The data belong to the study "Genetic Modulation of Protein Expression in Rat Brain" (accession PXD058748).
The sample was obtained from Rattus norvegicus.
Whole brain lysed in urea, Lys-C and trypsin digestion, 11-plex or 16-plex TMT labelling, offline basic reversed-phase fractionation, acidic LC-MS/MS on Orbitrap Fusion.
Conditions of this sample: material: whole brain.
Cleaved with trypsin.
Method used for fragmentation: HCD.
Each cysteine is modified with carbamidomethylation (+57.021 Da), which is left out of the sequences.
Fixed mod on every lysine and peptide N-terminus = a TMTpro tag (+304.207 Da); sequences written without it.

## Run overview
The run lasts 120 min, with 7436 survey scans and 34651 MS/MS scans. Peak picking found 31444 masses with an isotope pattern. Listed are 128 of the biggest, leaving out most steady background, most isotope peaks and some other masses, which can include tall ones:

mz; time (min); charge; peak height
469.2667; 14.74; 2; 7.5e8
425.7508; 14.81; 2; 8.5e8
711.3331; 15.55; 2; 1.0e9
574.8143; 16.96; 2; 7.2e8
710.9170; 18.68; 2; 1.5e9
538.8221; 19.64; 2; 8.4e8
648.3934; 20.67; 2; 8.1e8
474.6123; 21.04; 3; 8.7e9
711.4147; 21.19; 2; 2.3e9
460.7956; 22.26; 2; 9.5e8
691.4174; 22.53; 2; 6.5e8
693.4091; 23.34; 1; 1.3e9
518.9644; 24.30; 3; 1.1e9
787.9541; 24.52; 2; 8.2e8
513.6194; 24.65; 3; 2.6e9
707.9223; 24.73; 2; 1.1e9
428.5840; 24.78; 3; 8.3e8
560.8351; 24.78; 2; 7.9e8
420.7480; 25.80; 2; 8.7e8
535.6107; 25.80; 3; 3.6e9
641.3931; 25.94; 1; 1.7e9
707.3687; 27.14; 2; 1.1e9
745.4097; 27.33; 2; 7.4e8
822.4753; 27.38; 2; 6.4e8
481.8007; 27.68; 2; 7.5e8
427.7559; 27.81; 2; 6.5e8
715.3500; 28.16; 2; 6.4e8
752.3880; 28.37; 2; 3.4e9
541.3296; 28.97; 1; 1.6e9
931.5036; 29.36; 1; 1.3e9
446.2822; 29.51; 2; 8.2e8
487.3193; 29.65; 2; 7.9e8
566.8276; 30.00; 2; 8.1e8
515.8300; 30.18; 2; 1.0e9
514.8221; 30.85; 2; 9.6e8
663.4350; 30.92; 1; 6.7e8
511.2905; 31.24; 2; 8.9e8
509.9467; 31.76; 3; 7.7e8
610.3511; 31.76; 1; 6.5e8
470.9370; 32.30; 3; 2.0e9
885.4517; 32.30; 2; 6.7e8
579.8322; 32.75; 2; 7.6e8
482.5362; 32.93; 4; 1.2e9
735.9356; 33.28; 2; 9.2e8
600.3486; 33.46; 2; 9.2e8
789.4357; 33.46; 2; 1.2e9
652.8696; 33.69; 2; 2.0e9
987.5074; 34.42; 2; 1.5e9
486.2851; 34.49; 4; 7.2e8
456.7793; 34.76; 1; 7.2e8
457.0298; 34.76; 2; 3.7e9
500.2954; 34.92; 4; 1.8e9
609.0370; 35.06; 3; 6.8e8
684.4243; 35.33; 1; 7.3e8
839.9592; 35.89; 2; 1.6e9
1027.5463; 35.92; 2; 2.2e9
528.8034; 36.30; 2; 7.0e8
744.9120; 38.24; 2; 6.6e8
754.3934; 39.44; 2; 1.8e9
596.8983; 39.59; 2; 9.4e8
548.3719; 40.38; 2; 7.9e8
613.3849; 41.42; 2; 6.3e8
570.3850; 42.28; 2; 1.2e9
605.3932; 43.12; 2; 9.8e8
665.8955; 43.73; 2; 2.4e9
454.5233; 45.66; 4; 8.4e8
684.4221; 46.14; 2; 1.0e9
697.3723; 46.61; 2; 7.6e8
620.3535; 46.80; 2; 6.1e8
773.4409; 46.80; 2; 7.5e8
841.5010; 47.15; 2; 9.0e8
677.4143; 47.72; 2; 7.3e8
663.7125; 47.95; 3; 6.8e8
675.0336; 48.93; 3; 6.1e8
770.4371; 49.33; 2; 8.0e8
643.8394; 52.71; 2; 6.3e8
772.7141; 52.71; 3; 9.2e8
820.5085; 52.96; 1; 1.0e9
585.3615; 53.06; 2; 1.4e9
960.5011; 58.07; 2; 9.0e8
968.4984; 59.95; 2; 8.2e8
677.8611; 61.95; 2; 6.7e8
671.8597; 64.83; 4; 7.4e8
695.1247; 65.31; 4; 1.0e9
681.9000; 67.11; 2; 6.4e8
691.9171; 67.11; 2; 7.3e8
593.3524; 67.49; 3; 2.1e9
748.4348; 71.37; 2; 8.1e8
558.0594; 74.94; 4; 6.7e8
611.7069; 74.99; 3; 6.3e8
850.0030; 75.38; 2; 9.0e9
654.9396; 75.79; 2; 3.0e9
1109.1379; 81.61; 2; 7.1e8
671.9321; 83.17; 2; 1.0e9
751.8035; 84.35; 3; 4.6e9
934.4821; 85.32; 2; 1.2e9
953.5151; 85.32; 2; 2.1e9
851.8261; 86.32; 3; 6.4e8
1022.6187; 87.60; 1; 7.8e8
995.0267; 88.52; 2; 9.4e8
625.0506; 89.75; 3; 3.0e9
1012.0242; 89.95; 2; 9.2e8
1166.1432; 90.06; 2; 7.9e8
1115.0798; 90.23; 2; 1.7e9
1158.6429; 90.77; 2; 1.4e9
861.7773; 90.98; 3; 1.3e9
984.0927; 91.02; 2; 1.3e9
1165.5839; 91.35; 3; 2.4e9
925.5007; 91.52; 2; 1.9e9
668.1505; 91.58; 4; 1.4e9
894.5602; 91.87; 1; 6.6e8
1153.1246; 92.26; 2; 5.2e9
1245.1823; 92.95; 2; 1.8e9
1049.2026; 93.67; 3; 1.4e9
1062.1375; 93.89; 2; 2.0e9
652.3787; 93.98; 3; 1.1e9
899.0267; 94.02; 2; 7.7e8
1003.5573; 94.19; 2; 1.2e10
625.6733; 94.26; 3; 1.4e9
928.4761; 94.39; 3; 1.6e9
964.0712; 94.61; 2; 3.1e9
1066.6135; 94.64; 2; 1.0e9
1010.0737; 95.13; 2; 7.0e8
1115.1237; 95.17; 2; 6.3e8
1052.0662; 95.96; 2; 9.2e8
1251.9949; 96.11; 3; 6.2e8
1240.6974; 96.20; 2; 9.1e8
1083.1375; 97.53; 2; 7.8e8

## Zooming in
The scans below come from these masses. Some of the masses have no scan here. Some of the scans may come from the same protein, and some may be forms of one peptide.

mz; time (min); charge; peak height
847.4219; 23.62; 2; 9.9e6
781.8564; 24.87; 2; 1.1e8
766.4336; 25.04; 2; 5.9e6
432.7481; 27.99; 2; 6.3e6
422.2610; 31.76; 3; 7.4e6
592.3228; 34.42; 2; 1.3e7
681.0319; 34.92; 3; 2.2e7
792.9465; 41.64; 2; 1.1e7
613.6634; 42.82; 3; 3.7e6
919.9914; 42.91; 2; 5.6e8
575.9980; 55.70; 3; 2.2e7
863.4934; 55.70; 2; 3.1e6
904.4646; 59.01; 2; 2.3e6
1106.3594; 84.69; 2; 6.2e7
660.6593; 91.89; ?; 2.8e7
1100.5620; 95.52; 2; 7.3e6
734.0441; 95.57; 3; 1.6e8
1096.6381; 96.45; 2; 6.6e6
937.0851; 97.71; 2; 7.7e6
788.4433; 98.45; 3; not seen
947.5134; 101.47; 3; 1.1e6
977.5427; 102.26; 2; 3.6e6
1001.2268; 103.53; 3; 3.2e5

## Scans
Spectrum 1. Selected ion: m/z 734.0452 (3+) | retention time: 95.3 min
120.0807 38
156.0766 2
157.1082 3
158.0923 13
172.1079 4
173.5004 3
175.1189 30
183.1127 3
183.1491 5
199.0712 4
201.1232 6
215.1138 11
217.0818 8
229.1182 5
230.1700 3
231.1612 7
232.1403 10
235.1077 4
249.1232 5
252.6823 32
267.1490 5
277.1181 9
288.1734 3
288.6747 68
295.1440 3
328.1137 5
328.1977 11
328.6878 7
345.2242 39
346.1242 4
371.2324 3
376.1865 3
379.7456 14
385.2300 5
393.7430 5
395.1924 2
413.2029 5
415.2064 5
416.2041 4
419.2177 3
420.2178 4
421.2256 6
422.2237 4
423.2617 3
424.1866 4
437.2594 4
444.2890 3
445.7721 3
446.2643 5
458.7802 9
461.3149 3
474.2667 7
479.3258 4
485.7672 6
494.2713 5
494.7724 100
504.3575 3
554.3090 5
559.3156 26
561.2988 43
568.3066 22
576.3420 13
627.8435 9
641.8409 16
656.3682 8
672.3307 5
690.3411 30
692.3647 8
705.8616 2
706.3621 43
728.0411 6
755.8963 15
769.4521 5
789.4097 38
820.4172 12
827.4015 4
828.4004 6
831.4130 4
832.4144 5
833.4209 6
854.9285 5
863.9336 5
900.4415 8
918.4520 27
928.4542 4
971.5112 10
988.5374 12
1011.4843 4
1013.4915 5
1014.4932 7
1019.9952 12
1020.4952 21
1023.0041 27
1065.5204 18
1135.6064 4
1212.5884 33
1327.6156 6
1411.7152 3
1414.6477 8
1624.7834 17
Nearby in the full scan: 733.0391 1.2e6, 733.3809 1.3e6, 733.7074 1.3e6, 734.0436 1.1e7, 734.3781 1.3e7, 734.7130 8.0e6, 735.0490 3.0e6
Peak annotations: 175.1189 (y1 +R), 232.1403 (y2 +G), 345.2242 (y3 +L), 474.2667 (y4 +E), 561.2988 (y5 +S), 690.3411 (y6 +E), 789.4097 (y7 +V), 918.4520 (y8 +E), 1065.5204 (y9 +F), 1212.5884 (y10 +F), 1327.6156 (y11 +D), 1414.6477 (y12 +S), 1624.7834 (y14 +PL), 461.3149 (b1 +R), 231.1612 (b1(2+)), 576.3420 (b2 +D), 288.6747 (b2(2+)), 393.7430 (b4(2+) +PL), 437.2594 (b5(2+) +S), 988.5374 (b6 +D), 494.7724 (b6(2+)), 1135.6064 (b7 +F), 568.3066 (b7(2+)), 641.8409 (b8(2+) +F), 1411.7152 (b9 +E), 706.3621 (b9(2+)), 755.8963 (b10(2+) +V), 820.4172 (b11(2+) +E), 863.9336 (b12(2+) +S), 928.4542 (b13(2+) +E), 157.1082 (y1-H2O), 158.0923 (y1-NH3), 215.1138 (y2-NH3), 328.1977 (y3-NH3), 672.3307 (y6-H2O), 900.4415 (y8-H2O), 559.3156 (b2-NH3), 656.3682 (b3-NH3), 328.6878 (b3-NH3(2+)), 769.4521 (b4-NH3), 385.2300 (b4-NH3(2+)), 971.5112 (b6-NH3), 485.7672 (b6-H2O(2+)), 854.9285 (b12-H2O(2+)), 728.0411 (prec-H2O(3+)), 183.1127 (int(LS-H2O)), 199.0712 (int(ES-H2O)), 201.1232 (int(LS)), 217.0818 (int(ES)), 229.1182 (int(EV)), 249.1232 (int(FE-CO)), 267.1490 (int(FF-CO)), 277.1181 (int(FE)), 295.1440 (int(FF)), 328.1137 (int(ESE-H2O)), 346.1242 (int(ESE)), 376.1865 (int(FEV)), 413.2029 (int(DPLS)), 424.1866 (int(FFE)), 120.0807 (Imm-F)
Shortlist:
- RDPLSDFFEVESELGR [0.99]
From: Calcium/calmodulin-dependent protein kinase type IV (Camk4, P13234)

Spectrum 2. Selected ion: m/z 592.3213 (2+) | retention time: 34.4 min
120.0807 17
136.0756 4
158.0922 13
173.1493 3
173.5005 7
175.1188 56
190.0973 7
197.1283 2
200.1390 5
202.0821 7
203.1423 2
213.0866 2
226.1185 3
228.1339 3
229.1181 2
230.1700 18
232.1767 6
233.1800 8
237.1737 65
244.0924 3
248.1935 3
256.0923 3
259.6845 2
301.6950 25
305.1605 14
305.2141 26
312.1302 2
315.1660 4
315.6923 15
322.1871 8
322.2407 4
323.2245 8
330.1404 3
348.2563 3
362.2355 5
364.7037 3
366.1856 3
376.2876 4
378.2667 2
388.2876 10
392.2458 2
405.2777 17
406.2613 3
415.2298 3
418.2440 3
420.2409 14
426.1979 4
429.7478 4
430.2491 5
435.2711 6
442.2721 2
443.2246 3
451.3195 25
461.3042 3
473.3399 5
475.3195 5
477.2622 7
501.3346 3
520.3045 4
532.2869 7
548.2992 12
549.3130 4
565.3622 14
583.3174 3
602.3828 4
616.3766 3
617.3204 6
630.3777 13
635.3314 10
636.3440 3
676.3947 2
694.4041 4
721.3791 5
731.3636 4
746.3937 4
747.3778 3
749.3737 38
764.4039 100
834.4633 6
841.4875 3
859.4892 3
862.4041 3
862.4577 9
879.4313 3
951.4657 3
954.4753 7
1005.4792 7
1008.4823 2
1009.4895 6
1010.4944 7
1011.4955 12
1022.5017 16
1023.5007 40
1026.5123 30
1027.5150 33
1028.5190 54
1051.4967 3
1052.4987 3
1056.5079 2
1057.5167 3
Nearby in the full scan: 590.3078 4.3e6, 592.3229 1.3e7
Peak annotations: 175.1188 (y1 +R), 322.1871 (y2 +F), 435.2711 (y3 +I), 549.3130 (y4 +N), 636.3440 (y5 +S), 764.4039 (y7 +GA), 420.2409 (b1 +D), 477.2622 (b2 +G), 548.2992 (b3 +A), 635.3314 (b4 +S), 749.3737 (b5 +N), 862.4577 (b6 +I), 158.0922 (y1-NH3), 305.1605 (y2-NH3), 418.2440 (y3-NH3), 532.2869 (y4-NH3), 746.3937 (y7-H2O), 747.3778 (y7-NH3), 617.3204 (b4-H2O), 731.3636 (b5-H2O), 392.2458 (a1), 520.3045 (a3), 721.3791 (a5), 834.4633 (a6), 583.3174 (prec-H2O(2+)), 315.1660 (int(SNI)), 330.1404 (int(GASN)), 120.0807 (Imm-F), 305.2141 (tag ion)
Shortlist:
- DGASNIFR [0.99]
From: Carboxyl-terminal PDZ ligand of neuronal nitric oxide synthase protein (Nos1ap, O54960)

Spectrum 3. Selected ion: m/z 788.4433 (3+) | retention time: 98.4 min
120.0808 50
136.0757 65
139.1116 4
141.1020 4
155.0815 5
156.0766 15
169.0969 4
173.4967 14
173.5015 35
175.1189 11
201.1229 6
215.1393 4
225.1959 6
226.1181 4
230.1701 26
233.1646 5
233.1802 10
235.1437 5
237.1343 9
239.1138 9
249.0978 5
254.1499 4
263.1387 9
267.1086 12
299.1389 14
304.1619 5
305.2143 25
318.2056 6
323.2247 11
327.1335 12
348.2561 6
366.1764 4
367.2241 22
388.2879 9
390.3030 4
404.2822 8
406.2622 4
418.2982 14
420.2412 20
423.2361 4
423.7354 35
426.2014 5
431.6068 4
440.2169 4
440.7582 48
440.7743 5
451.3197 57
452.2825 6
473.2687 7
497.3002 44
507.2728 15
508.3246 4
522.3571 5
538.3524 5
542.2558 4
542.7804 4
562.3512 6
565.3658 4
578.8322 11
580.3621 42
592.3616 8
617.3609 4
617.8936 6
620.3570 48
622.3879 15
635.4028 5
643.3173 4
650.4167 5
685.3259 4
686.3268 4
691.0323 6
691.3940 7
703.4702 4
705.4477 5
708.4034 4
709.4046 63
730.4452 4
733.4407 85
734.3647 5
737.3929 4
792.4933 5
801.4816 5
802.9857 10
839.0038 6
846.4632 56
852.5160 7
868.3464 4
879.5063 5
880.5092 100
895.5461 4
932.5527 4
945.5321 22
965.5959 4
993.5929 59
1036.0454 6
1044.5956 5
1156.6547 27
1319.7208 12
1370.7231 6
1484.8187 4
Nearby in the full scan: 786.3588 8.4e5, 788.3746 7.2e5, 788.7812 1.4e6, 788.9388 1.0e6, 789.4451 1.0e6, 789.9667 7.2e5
Peak annotations: 451.3197 (y1 +K), 580.3621 (y2 +E), 709.4046 (y3 +E), 846.4632 (y4 +H), 423.7354 (y4(2+)), 945.5321 (y5 +V), 473.2687 (y5(2+)), 1044.5956 (y6 +V), 1370.7231 (y8 +YY), 420.2412 (b1 +D), 507.2728 (b2 +S), 620.3570 (b3 +I), 733.4407 (b4 +L), 880.5092 (b5 +F), 993.5929 (b6 +I), 1156.6547 (b7 +Y), 1319.7208 (b8 +Y), 562.3512 (y2-H2O), 691.3940 (y3-H2O), 592.3616 (a3), 705.4477 (a4), 852.5160 (a5), 965.5959 (a6), 201.1229 (int(SI)), 235.1437 (int(YV-CO)), 237.1343 (int(VH)), 239.1138 (int(HE-CO)), 249.0978 (int(HE-H2O)), 263.1387 (int(YV)), 267.1086 (int(HE)), 299.1389 (int(YY-CO)), 327.1335 (int(YY)), 366.1764 (int(VHE)), 426.2014 (int(YYV)), 440.2169 (int(IYY)), 120.0808 (Imm-F), 136.0757 (Imm-Y), 305.2143 (tag ion)
Shortlist:
- DSILFIYYVVHEEK [0.99]
From: Tectonin beta-propeller repeat-containing protein 1 (Tecpr1, Q3ZBA0)

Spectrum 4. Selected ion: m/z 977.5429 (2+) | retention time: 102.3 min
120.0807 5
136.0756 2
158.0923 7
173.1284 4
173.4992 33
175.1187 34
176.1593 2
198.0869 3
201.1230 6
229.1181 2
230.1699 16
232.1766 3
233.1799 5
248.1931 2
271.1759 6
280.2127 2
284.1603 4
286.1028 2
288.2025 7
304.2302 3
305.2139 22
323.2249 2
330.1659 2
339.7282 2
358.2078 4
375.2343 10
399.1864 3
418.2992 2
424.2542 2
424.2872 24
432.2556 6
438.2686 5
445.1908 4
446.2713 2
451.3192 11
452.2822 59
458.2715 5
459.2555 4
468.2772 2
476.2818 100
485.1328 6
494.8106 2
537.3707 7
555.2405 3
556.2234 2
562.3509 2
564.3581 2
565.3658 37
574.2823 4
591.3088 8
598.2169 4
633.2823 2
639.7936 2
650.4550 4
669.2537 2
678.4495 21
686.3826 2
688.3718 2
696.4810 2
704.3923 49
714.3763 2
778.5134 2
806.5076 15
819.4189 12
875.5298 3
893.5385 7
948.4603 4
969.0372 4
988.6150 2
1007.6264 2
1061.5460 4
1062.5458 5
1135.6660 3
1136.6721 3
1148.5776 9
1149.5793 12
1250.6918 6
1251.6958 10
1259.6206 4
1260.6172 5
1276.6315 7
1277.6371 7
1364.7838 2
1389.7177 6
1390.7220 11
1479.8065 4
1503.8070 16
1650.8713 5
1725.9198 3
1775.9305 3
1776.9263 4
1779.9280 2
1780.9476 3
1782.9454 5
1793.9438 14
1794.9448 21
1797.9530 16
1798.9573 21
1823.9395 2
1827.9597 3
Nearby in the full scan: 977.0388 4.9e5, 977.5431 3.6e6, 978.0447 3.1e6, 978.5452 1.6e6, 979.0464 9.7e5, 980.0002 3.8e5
Peak annotations: 175.1187 (y1 +R), 288.2025 (y2 +L), 375.2343 (y3 +S), 476.2818 (y4 +T), 591.3088 (y5 +D), 704.3923 (y6 +L), 819.4189 (y7 +D), 948.4603 (y8 +E), 1061.5460 (y9 +L), 1148.5776 (y10 +S), 1276.6315 (y11 +Q), 1389.7177 (y12 +L), 452.2822 (b1 +F), 565.3658 (b2 +L), 678.4495 (b3 +L), 806.5076 (b4 +Q), 893.5385 (b5 +S), 1135.6660 (b7 +LE), 1250.6918 (b8 +D), 158.0923 (y1-NH3), 271.1759 (y2-NH3), 358.2078 (y3-NH3), 458.2715 (y4-H2O), 459.2555 (y4-NH3), 574.2823 (y5-NH3), 686.3826 (y6-H2O), 875.5298 (b5-H2O), 988.6150 (b6-H2O), 424.2872 (a1), 537.3707 (a2), 650.4550 (a3), 778.5134 (a4), 969.0372 (prec-NH3(2+)), 173.1284 (int(SL-CO)), 201.1230 (int(SL)), 229.1181 (int(DL)), 330.1659 (int(SLE)), 445.1908 (int(SLED)), 120.0807 (Imm-F), 305.2139 (tag ion), 1062.5458 (y9 isotope), 1136.6721 (b7 isotope), 1149.5793 (y10 isotope), 1277.6371 (y11 isotope)
Shortlist:
- FLLQSLEDLDTSLR [0.99]
From: Cryptochrome-2 (Cry2, Q923I8)

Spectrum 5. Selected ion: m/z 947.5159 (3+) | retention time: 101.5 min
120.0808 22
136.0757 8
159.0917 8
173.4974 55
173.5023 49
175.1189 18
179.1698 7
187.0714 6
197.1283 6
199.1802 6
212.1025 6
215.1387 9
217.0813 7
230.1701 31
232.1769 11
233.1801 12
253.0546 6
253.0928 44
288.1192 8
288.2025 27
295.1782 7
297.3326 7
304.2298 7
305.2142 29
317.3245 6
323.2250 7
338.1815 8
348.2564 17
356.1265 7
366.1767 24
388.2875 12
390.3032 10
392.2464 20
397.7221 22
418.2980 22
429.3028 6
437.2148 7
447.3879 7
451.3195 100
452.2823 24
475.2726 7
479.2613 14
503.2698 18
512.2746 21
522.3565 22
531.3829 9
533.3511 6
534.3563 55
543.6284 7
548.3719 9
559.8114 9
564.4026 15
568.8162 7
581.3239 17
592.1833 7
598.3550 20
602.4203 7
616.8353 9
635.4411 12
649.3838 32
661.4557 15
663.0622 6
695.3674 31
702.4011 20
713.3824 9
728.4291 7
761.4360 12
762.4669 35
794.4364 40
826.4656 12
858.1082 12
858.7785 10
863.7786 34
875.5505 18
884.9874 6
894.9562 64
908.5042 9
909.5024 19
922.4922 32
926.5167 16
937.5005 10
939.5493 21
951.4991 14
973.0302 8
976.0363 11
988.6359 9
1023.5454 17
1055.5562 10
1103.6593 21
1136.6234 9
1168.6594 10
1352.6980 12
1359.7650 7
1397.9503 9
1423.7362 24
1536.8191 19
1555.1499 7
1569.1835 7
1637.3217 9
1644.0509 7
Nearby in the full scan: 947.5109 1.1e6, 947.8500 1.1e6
Peak annotations: 451.3195 (y1 +K), 598.3550 (y2 +M[+15.9949]), 713.3824 (y3 +D), 826.4656 (y4 +L), 939.5493 (y5 +I), 909.5024 (y13(2+)), 452.2823 (b1 +F), 581.3239 (b2 +E), 695.3674 (b3 +N), 794.4364 (b4 +V), 922.4922 (b5 +Q), 1023.5454 (b6 +T), 1136.6234 (b7 +L), 1352.6980 (b9 +TD), 1423.7362 (b10 +A), 1536.8191 (b11 +I), 894.9562 (b13(2+) +HD), 951.4991 (b14(2+) +I), 534.3563 (y2-CH4SO), 649.3838 (y3-CH4SO), 762.4669 (y4-CH4SO), 875.5505 (y5-CH4SO), 988.6359 (y6-CH4SO), 1103.6593 (y7-CH4SO), 288.1192 (int(TDA)), 366.1767 (int(IHD)), 437.2148 (int(DAIH)), 479.2613 (int(IHDI)), 120.0808 (Imm-F), 305.2142 (tag ion)
Shortlist:
- FENVQTLTDAIHDIILDM[+15.9949]K [0.99]
From: Inositol polyphosphate-5-phosphatase F (Inpp5f, A0A8I5ZLP4)

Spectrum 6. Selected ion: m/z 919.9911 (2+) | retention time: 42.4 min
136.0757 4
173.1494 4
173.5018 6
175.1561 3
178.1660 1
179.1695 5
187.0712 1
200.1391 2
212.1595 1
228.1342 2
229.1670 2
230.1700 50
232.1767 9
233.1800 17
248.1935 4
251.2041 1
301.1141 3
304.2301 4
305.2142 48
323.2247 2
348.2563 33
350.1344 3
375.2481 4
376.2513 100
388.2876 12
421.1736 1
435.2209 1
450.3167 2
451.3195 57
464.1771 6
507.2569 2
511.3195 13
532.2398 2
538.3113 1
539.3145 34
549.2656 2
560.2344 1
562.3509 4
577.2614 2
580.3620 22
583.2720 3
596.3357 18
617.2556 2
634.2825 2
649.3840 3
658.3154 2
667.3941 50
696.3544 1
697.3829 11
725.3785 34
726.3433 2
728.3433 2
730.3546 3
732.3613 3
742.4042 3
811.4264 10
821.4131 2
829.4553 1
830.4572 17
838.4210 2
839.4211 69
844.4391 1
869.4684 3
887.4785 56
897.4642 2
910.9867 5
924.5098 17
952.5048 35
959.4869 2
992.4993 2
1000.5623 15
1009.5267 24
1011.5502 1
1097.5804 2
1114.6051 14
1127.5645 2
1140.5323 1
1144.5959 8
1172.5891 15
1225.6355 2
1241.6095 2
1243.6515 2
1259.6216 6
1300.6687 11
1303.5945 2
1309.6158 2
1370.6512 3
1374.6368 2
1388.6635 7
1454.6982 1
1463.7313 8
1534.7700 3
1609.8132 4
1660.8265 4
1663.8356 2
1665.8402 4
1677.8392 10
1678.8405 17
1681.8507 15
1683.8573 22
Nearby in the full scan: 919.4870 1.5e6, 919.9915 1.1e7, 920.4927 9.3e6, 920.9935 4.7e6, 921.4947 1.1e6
Peak annotations: 451.3195 (y1 +K), 580.3620 (y2 +E), 667.3941 (y3 +S), 830.4572 (y4 +Y), 887.4785 (y5 +G), 1000.5623 (y6 +I), 1114.6051 (y7 +N), 1243.6515 (y8 +E), 1300.6687 (y9 +G), 1463.7313 (y10 +Y), 376.2513 (b1 +A), 539.3145 (b2 +Y), 596.3357 (b3 +G), 725.3785 (b4 +E), 839.4211 (b5 +N), 952.5048 (b6 +I), 1009.5267 (b7 +G), 1172.5891 (b8 +Y), 1259.6216 (b9 +S), 1388.6635 (b10 +E), 562.3509 (y2-H2O), 649.3840 (y3-H2O), 869.4684 (y5-H2O), 1097.5804 (y7-NH3), 1225.6355 (y8-H2O), 821.4131 (b5-H2O), 992.4993 (b7-NH3), 1241.6095 (b9-H2O), 1370.6512 (b10-H2O), 348.2563 (a1), 511.3195 (a2), 697.3829 (a4), 811.4264 (a5), 924.5098 (a6), 1144.5959 (a8), 910.9867 (prec-H2O(2+)), 187.0712 (int(GE)), 200.1391 (int(NI-CO)), 228.1342 (int(NI)), 301.1141 (int(GEN)), 350.1344 (int(YGE)), 464.1771 (int(YGEN)), 136.0757 (Imm-Y), 305.2142 (tag ion)
Shortlist:
- AYGENIGYSEK [0.99]
From: Sodium/potassium-transporting ATPase subunit beta-1 (Atp1b1, P07340)

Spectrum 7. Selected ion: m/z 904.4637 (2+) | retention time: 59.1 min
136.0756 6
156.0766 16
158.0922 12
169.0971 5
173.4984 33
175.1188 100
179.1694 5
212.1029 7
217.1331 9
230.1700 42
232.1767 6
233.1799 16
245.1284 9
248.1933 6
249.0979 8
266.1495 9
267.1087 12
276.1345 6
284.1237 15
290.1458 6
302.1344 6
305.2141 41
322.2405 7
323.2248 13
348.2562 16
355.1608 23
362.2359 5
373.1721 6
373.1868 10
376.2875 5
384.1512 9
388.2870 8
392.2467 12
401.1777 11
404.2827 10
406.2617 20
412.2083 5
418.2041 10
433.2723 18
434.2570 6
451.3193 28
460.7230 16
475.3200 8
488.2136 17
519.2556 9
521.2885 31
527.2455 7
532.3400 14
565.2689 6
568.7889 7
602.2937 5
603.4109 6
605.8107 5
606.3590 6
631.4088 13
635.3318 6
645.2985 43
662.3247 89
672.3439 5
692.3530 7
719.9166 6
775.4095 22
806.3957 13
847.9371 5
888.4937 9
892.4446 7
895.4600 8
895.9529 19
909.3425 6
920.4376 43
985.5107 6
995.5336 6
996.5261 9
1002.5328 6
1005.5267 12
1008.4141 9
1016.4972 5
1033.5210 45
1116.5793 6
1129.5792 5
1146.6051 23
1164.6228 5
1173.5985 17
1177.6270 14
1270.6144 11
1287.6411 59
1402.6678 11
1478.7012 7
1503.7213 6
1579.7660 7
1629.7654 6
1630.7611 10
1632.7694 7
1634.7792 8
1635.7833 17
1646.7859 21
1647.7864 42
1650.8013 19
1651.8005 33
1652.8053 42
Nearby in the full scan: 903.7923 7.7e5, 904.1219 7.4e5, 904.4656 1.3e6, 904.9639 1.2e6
Peak annotations: 175.1188 (y1 +R), 290.1458 (y2 +D), 418.2041 (y3 +Q), 565.2689 (y4 +F), 662.3247 (y5 +P), 775.4095 (y6 +L), 888.4937 (y7 +L), 1002.5328 (y8 +N), 1116.5793 (y9 +N), 1173.5985 (y10 +G), 1287.6411 (y11 +N), 1402.6678 (y12 +D), 406.2617 (b1 +T), 521.2885 (b2 +D), 635.3318 (b3 +N), 692.3530 (b4 +G), 806.3957 (b5 +N), 920.4376 (b6 +N), 1033.5210 (b7 +L), 1146.6051 (b8 +L), 158.0922 (y1-NH3), 401.1777 (y3-NH3), 645.2985 (y5-NH3), 985.5107 (y8-NH3), 1270.6144 (y11-NH3), 1016.4972 (b7-NH3), 1129.5792 (b8-NH3), 892.4446 (a6), 1005.5267 (a7), 895.4600 (prec-H2O(2+)), 895.9529 (prec-NH3(2+)), 217.1331 (int(PF-CO)), 245.1284 (int(PF)), 276.1345 (int(FQ)), 373.1868 (int(PFQ)), 488.2136 (int(PFQD)), 305.2141 (tag ion)
Shortlist:
- TDNGNNLLPFQDR [0.99]
From: Cytoplasmic polyadenylation element binding protein 3 (Cpeb3, D4AD99)

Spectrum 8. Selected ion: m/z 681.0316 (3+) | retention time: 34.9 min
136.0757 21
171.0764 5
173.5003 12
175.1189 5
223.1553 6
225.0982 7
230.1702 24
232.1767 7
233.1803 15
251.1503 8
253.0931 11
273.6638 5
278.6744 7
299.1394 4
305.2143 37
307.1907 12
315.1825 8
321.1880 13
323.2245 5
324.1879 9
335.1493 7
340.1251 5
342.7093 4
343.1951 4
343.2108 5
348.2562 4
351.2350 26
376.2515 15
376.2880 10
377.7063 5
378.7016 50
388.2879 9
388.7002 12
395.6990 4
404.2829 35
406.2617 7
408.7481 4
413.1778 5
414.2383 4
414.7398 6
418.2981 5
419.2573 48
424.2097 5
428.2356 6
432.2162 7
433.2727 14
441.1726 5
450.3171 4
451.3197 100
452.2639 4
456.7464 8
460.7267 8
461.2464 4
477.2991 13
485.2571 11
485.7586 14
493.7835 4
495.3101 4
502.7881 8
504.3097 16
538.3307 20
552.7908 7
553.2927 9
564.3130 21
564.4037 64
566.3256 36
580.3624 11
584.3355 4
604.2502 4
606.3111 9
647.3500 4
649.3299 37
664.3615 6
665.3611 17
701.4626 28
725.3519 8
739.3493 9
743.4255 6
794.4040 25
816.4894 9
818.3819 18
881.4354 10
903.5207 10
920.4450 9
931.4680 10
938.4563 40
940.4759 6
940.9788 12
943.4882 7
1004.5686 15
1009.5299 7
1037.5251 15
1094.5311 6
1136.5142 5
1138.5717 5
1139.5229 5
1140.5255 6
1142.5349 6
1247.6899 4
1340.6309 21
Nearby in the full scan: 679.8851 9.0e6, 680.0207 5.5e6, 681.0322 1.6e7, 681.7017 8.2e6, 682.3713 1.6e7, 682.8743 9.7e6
Peak annotations: 451.3197 (y1 +K), 564.4037 (y2 +L), 701.4626 (y3 +H), 351.2350 (y3(2+)), 816.4894 (y4 +D), 408.7481 (y4(2+)), 903.5207 (y5 +S), 452.2639 (y5(2+)), 1004.5686 (y6 +T), 502.7881 (y6(2+)), 1247.6899 (y9 +SGV), 404.2829 (b1 +V), 564.3130 (b2 +C), 665.3611 (b3 +T), 794.4040 (b4 +E), 881.4354 (b5 +S), 938.4563 (b6 +G), 1037.5251 (b7 +V), 1138.5717 (b8 +T), 1340.6309 (b10 +SD), 739.3493 (b11(2+) +H), 493.7835 (y6-H2O(2+)), 647.3500 (b3-H2O), 920.4450 (b6-H2O), 376.2880 (a1), 1009.5299 (a7), 340.1251 (int(SDH)), 441.1726 (int(TSDH)), 305.2143 (tag ion)
Shortlist:
- VCTESGVTSDHLK [0.99]
From: SET binding factor 1 (Sbf1, M0RAP5)

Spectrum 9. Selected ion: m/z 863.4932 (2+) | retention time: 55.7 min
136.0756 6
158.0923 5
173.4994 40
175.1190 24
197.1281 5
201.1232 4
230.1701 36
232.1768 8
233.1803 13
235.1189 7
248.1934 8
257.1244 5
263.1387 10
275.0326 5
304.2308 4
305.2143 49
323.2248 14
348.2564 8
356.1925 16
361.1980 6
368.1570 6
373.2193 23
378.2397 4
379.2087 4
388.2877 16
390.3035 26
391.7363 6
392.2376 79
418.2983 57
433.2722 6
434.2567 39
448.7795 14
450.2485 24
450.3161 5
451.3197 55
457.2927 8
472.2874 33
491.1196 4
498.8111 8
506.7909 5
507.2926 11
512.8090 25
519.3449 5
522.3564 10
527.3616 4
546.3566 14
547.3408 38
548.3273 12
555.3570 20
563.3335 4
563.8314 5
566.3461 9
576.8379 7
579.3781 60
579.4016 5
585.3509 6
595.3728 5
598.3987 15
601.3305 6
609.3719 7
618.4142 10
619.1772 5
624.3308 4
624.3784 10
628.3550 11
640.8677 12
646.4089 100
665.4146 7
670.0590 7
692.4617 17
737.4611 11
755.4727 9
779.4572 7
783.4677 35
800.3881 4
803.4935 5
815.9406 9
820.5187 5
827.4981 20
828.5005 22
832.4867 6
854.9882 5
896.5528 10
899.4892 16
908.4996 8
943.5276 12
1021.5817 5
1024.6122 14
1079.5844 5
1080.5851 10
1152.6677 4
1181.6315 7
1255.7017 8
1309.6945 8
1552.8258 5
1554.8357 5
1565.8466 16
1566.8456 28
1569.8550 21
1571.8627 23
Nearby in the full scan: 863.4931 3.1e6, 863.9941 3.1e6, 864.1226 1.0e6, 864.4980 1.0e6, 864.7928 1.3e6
Peak annotations: 175.1190 (y1 +R), 373.2193 (y3 +PT), 472.2874 (y4 +V), 601.3305 (y5 +E), 827.4981 (y7 +II), 1079.5844 (y9 +HD), 418.2983 (b1 +L), 546.3566 (b2 +Q), 899.4892 (b5 +THD), 506.7909 (b6(2+) +I), 563.3335 (b7(2+) +I), 158.0923 (y1-NH3), 356.1925 (y3-NH3), 390.3035 (a1), 854.9882 (prec-NH3(2+)), 305.2143 (tag ion), 563.8314 (b7(2+) isotope)
Shortlist:
- LQTHDIIEVPTR [0.99]
From: WASH complex subunit 5 (Washc5, A0A8I6AFP0)

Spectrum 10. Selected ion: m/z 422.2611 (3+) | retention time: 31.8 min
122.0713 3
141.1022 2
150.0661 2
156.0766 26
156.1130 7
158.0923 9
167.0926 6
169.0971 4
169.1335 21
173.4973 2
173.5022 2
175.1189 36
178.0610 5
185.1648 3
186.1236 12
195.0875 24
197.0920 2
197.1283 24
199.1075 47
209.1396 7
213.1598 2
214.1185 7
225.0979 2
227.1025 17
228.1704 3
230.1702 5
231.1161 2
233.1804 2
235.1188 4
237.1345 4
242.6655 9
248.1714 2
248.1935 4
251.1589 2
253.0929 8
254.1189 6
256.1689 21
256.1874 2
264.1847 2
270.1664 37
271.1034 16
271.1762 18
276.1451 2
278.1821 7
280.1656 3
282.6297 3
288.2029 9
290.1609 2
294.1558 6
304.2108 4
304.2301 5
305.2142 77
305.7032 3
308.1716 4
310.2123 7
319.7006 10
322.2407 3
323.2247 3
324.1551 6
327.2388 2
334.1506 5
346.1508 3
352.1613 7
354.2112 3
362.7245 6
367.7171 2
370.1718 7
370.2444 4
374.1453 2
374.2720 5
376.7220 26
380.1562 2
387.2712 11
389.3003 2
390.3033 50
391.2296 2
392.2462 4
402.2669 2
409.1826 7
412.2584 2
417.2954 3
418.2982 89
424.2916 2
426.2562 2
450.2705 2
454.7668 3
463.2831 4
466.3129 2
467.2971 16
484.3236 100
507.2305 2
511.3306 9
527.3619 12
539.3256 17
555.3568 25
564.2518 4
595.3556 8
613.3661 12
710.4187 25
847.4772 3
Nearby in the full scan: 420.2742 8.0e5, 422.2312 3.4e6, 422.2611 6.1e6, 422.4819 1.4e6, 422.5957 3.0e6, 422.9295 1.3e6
Peak annotations: 175.1189 (y1 +R), 288.2029 (y2 +I), 387.2712 (y3 +V), 484.3236 (y4 +P), 242.6655 (y4(2+)), 613.3661 (y5 +E), 710.4187 (y6 +P), 847.4772 (y7 +H), 418.2982 (b1 +I), 555.3568 (b2 +H), 278.1821 (b2(2+)), 391.2296 (b4(2+) +PE), 158.0923 (y1-NH3), 271.1762 (y2-NH3), 370.2444 (y3-NH3), 466.3129 (y4-H2O), 467.2971 (y4-NH3), 595.3556 (y5-H2O), 390.3033 (a1), 527.3619 (a2), 169.1335 (int(PV-CO)), 185.1648 (int(VI-CO)), 197.1283 (int(PV)), 199.1075 (int(PE-CO)), 213.1598 (int(VI)), 227.1025 (int(PE)), 235.1188 (int(HP)), 310.2123 (int(PVI)), 324.1551 (int(PEP)), 305.2142 (tag ion)
Shortlist:
- IHPEPVIR [0.99]
From: SET binding factor 1 (Sbf1, M0RAP5)

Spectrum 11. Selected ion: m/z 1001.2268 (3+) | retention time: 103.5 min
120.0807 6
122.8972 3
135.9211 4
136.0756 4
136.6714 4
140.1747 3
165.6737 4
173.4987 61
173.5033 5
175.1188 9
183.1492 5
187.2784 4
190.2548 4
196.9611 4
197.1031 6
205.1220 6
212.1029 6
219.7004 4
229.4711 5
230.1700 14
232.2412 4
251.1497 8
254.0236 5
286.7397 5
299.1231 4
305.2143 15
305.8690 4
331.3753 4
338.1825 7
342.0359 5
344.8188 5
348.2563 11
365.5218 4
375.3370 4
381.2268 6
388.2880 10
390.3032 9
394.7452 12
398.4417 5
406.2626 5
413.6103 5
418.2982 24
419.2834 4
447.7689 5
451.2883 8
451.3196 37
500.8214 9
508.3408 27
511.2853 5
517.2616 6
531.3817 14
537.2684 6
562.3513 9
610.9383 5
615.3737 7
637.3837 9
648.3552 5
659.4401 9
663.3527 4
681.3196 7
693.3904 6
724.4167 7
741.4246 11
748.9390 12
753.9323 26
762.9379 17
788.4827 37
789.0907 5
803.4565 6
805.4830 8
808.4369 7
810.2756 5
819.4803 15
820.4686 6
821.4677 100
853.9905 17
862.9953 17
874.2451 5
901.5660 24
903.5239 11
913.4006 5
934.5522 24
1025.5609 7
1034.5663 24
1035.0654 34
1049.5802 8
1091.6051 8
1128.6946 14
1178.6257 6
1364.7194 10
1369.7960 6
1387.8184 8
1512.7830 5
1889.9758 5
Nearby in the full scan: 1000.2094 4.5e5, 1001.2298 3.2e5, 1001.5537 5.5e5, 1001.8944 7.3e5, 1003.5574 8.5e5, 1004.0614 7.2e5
Peak annotations: 451.3196 (y1 +K), 508.3408 (y2 +G), 637.3837 (y3 +E), 724.4167 (y4 +S), 821.4677 (y5 +P), 934.5522 (y6 +I), 1049.5802 (y7 +D), 1178.6257 (y8 +E), 1364.7194 (y10 +SV), 418.2982 (b1 +L), 531.3817 (b2 +L), 659.4401 (b3 +Q), 788.4827 (b4 +E), 901.5660 (b5 +L), 1128.6946 (b7 +VQ), 1387.8184 (b10 +TAS), 762.9379 (b11(2+) +H), 819.4803 (b12(2+) +L), 862.9953 (b13(2+) +S), 1034.5663 (b16(2+) +VED), 803.4565 (y5-H2O), 1369.7960 (b10-H2O), 753.9323 (b11-H2O(2+)), 853.9905 (b13-H2O(2+)), 903.5239 (b14-H2O(2+)), 1025.5609 (b16-H2O(2+)), 390.3032 (a1), 251.1497 (int(HL)), 338.1825 (int(SHL)), 305.2143 (tag ion), 1035.0654 (b16(2+) isotope)
Shortlist:
- LLQELVQTASHLSVEDIPSEGK [0.99]
From: Isoform 2 of Protein unc-13 homolog B (Unc13b, Q62769-2) (or a close relative)

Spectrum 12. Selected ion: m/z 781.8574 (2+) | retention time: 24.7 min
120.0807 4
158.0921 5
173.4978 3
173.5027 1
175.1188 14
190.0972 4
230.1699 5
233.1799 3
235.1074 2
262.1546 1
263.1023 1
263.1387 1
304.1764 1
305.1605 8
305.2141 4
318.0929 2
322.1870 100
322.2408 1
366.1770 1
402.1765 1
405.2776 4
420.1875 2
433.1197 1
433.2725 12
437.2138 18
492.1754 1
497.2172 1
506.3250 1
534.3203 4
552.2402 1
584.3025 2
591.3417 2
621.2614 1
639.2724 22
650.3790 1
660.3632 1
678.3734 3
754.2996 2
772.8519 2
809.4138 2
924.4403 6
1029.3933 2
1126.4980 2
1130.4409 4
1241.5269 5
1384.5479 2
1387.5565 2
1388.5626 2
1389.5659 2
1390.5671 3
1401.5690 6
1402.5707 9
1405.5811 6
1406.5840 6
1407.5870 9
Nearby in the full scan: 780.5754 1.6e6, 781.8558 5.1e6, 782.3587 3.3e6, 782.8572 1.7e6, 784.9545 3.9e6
Peak annotations: 175.1188 (y1 +R), 322.1870 (y2 +F), 437.2138 (y3 +D), 552.2402 (y4 +D), 639.2724 (y5 +S), 754.2996 (y6 +D), 1029.3933 (y9 +GSM), 1130.4409 (y10 +T), 433.2725 (b1 +Q), 534.3203 (b2 +T), 591.3417 (b3 +G), 678.3734 (b4 +S), 809.4138 (b5 +M), 924.4403 (b6 +D), 1126.4980 (b8 +SD), 1241.5269 (b9 +D), 158.0921 (y1-NH3), 304.1764 (y2-H2O), 305.1605 (y2-NH3), 420.1875 (y3-NH3), 621.2614 (y5-H2O), 660.3632 (b4-H2O), 405.2776 (a1), 506.3250 (a2), 650.3790 (a4), 772.8519 (prec-H2O(2+)), 235.1074 (int(DF-CO)), 263.1023 (int(DF)), 318.0929 (int(DSD)), 433.1197 (int(DSDD)), 120.0807 (Imm-F), 305.2141 (tag ion)
Shortlist:
- QTGSMDSDDFR [0.99]
From: Actinin alpha 4 (Actn4, A0ABK0LPR4)

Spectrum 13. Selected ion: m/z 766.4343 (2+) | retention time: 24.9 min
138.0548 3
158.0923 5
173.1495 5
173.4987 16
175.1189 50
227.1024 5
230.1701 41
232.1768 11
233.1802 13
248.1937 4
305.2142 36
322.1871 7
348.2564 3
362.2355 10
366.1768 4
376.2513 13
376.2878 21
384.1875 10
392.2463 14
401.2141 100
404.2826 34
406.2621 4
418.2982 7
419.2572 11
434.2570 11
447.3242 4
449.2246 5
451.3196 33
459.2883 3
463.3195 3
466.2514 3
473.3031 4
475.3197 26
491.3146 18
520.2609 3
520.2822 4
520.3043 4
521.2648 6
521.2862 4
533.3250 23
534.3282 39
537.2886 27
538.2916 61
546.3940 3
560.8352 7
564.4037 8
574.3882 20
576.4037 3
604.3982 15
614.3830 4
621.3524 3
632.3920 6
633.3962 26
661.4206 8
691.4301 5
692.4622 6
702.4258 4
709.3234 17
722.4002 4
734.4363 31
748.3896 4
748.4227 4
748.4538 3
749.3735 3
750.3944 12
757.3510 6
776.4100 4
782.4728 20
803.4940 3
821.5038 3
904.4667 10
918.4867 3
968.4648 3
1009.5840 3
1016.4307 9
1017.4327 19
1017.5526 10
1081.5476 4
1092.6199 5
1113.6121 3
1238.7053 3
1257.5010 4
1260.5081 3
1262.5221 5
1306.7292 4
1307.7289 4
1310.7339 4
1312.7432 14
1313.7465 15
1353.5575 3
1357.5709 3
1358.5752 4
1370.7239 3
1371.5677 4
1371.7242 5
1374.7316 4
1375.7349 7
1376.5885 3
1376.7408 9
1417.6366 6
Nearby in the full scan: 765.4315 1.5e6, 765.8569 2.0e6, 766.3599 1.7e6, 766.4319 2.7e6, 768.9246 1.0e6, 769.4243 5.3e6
Peak annotations: 451.3196 (y1 +K), 614.3830 (y2 +Y), 782.4728 (y4 +PA), 1113.6121 (y7 +TTE), 419.2572 (b1 +N), 520.3043 (b2 +T), 621.3524 (b3 +T), 750.3944 (b4 +E), 918.4867 (b6 +PA), 1081.5476 (b7 +Y), 722.4002 (a4), 305.2142 (tag ion)
Shortlist:
- NTTEPAYK [0.70]
From: BBX high mobility group box domain containing (Bbx, A0A8I5ZRG6), if the peptide is right

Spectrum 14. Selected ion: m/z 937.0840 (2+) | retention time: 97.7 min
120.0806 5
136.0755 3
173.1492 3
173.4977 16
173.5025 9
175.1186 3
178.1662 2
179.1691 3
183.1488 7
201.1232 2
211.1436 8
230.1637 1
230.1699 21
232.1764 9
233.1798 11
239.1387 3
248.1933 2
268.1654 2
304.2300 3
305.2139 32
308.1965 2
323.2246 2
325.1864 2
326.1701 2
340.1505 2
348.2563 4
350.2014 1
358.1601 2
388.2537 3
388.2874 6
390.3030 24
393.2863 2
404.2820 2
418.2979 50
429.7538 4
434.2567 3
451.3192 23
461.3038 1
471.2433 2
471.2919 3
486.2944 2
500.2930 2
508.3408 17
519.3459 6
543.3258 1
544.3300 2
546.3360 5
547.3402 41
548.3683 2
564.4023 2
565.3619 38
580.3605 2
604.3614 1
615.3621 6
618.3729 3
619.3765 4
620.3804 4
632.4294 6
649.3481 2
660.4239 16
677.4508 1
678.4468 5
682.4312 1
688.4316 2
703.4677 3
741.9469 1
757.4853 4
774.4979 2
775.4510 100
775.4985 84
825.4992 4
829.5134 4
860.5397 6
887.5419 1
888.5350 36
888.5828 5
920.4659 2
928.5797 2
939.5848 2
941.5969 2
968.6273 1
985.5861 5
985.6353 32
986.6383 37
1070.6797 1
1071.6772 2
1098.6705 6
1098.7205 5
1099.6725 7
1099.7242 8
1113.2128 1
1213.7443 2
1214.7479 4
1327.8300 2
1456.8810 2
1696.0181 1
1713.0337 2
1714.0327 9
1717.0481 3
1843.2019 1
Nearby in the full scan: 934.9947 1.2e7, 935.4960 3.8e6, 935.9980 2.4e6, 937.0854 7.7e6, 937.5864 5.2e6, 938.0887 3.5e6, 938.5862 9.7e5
Peak annotations: 451.3192 (y1 +K), 508.3408 (y2 +G), 565.3619 (y3 +G), 678.4468 (y4 +L), 775.4985 (y5 +P), 888.5828 (y6 +L), 985.6353 (y7 +P), 1098.7205 (y8 +I), 1213.7443 (y9 +D), 418.2979 (b1 +I), 547.3402 (b2 +E), 660.4239 (b3 +I), 775.4510 (b4 +D), 888.5350 (b5 +I), 985.5861 (b6 +P), 1098.6705 (b7 +L), 390.3030 (a1), 519.3459 (a2), 632.4294 (a3), 860.5397 (a5), 1070.6797 (a7), 928.5797 (prec-NH3(2+)), 183.1488 (int(IP-CO)), 211.1436 (int(IP)), 268.1654 (int(PLG)), 308.1965 (int(PLP)), 325.1864 (int(PLGG)), 326.1701 (int(DIP)), 340.1505 (int(EID-H2O)), 358.1601 (int(EID)), 471.2433 (int(EIDI)), 305.2139 (tag ion), 986.6383 (y7 isotope), 1099.6725 (b7 isotope)
Shortlist:
- IEIDIPLPLGGK [0.99]
From: Apolipoprotein B-100 (Apob, Q7TMA5)

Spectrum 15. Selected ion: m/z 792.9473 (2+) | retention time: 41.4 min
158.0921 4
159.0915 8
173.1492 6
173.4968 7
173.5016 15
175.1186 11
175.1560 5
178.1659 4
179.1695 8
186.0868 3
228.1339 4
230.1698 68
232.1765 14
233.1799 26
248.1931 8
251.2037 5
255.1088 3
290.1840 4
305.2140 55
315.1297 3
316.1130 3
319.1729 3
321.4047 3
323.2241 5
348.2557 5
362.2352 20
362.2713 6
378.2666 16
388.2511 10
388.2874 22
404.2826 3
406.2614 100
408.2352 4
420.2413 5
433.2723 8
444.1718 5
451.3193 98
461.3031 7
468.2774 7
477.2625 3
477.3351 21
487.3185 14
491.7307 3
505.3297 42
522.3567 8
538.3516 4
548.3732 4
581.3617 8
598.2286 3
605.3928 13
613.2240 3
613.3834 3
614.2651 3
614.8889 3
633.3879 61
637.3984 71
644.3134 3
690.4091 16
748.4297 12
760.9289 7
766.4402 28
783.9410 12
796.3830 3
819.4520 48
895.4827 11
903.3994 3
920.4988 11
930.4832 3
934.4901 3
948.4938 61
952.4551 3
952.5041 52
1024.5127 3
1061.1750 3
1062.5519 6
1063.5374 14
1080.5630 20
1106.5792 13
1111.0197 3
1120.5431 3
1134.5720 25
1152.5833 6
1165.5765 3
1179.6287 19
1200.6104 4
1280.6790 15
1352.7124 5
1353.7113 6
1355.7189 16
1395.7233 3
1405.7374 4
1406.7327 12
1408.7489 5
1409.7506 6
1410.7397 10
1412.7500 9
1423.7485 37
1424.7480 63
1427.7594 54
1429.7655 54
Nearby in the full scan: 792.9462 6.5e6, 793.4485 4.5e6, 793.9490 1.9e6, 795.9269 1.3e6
Peak annotations: 451.3193 (y1 +K), 637.3984 (y2 +W), 766.4402 (y3 +E), 895.4827 (y4 +E), 952.5041 (y5 +G), 1080.5630 (y6 +Q), 1179.6287 (y7 +V), 406.2614 (b1 +T), 505.3297 (b2 +V), 633.3879 (b3 +Q), 690.4091 (b4 +G), 819.4520 (b5 +E), 948.4938 (b6 +E), 1134.5720 (b7 +W), 748.4297 (y3-H2O), 934.4901 (y5-H2O), 1062.5519 (y6-H2O), 1063.5374 (y6-NH3), 487.3185 (b2-H2O), 930.4832 (b6-H2O), 378.2666 (a1), 477.3351 (a2), 605.3928 (a3), 920.4988 (a6), 1106.5792 (a7), 783.9410 (prec-H2O(2+)), 158.0921 (int(QG-CO)), 186.0868 (int(QG)), 228.1339 (int(VQ)), 315.1297 (int(QGE)), 316.1130 (int(GEE)), 444.1718 (int(QGEE)), 159.0915 (Imm-W), 305.2140 (tag ion)
Shortlist:
- TVQGEEWK [0.99]
From: threonine--tRNA ligase (Tars3, A0A8I6AAW1)

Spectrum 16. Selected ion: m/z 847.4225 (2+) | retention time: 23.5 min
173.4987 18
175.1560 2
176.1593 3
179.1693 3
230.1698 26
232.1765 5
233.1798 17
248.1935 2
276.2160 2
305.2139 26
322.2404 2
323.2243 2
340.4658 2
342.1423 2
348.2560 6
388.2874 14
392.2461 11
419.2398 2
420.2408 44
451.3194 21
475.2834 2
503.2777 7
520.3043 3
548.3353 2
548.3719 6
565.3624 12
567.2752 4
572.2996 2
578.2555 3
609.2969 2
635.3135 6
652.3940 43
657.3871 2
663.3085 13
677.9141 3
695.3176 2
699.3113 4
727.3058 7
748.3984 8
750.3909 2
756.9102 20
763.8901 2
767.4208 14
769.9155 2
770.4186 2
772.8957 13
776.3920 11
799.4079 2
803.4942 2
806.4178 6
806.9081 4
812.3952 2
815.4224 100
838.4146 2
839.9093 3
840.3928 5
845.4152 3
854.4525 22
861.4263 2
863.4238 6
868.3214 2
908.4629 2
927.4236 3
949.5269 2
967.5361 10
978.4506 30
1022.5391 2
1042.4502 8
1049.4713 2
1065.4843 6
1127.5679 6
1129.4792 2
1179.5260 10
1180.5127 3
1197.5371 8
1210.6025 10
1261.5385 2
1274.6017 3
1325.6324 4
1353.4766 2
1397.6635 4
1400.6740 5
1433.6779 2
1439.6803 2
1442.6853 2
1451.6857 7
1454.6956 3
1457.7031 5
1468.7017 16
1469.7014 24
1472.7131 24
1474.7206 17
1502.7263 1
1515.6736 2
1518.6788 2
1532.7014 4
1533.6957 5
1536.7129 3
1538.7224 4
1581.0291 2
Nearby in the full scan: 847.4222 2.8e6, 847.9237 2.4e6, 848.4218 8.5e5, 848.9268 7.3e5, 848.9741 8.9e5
Peak annotations: 451.3194 (y1 +K), 565.3624 (y2 +N), 652.3940 (y3 +S), 767.4208 (y4 +D), 854.4525 (y5 +S), 967.5361 (y6 +L), 1127.5679 (y7 +C), 1274.6017 (y8 +M[+15.9949]), 420.2408 (b1 +D), 567.2752 (b2 +M[+15.9949]), 727.3058 (b3 +C), 840.3928 (b4 +L), 927.4236 (b5 +S), 1042.4502 (b6 +D), 1129.4792 (b7 +S), 548.3353 (y2-NH3), 750.3909 (y4-NH3), 949.5269 (y6-H2O), 1210.6025 (y8-CH4SO), 503.2777 (b2-CH4SO), 663.3085 (b3-CH4SO), 776.3920 (b4-CH4SO), 863.4238 (b5-CH4SO), 978.4506 (b6-CH4SO), 1065.4843 (b7-CH4SO), 1179.5260 (b8-CH4SO), 392.2461 (a1), 699.3113 (a3), 812.3952 (a4), 815.4224 (prec-CH4SO(2+)), 838.4146 (prec-H2O(2+)), 305.2139 (tag ion)
Shortlist:
- DM[+15.9949]CLSDSNK [0.99]
From: Synaptic vesicle glycoprotein 2A (Sv2a, Q02563)

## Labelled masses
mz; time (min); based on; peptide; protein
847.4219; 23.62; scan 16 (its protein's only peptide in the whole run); DM[+15.9949]CLSDSNK; Sv2a (rests on one peptide)
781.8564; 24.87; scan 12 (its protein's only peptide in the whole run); QTGSMDSDDFR; Actn4 (rests on one peptide)
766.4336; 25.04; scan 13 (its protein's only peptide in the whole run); NTTEPAYK (uncertain); Bbx, if the peptide is right (rests on one peptide)
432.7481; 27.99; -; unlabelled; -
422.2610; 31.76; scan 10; IHPEPVIR; Sbf1
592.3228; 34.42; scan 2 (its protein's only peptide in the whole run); DGASNIFR; Nos1ap (rests on one peptide)
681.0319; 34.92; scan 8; VCTESGVTSDHLK; Sbf1
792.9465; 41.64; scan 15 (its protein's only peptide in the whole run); TVQGEEWK; Tars3 (rests on one peptide)
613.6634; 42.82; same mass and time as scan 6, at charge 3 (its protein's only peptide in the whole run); AYGENIGYSEK; Atp1b1 (rests on one peptide)
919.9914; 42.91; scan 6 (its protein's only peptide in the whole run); AYGENIGYSEK; Atp1b1 (rests on one peptide)
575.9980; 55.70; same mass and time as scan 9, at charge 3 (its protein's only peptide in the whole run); LQTHDIIEVPTR; Washc5 (rests on one peptide)
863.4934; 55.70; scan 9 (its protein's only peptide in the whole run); LQTHDIIEVPTR; Washc5 (rests on one peptide)
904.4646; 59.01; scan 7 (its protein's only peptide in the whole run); TDNGNNLLPFQDR; Cpeb3 (rests on one peptide)
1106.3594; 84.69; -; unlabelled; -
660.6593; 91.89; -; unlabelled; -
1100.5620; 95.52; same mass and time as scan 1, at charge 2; RDPLSDFFEVESELGR; Camk4
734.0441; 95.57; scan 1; RDPLSDFFEVESELGR; Camk4
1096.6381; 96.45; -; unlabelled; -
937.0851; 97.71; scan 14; IEIDIPLPLGGK; Apob
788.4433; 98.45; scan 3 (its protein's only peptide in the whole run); DSILFIYYVVHEEK; Tecpr1 (rests on one peptide)
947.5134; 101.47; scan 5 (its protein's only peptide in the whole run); FENVQTLTDAIHDIILDM[+15.9949]K; Inpp5f (rests on one peptide)
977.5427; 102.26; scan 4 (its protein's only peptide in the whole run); FLLQSLEDLDTSLR; Cry2 (rests on one peptide)
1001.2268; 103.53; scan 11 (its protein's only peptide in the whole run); LLQELVQTASHLSVEDIPSEGK; Unc13b (or a close relative) (rests on one peptide)

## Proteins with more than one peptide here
- Scans 8 and 10: 2 peptides of SET binding factor 1 (Sbf1, M0RAP5). These scans cover residues 391-398 and 837-849 of its 1893 residues.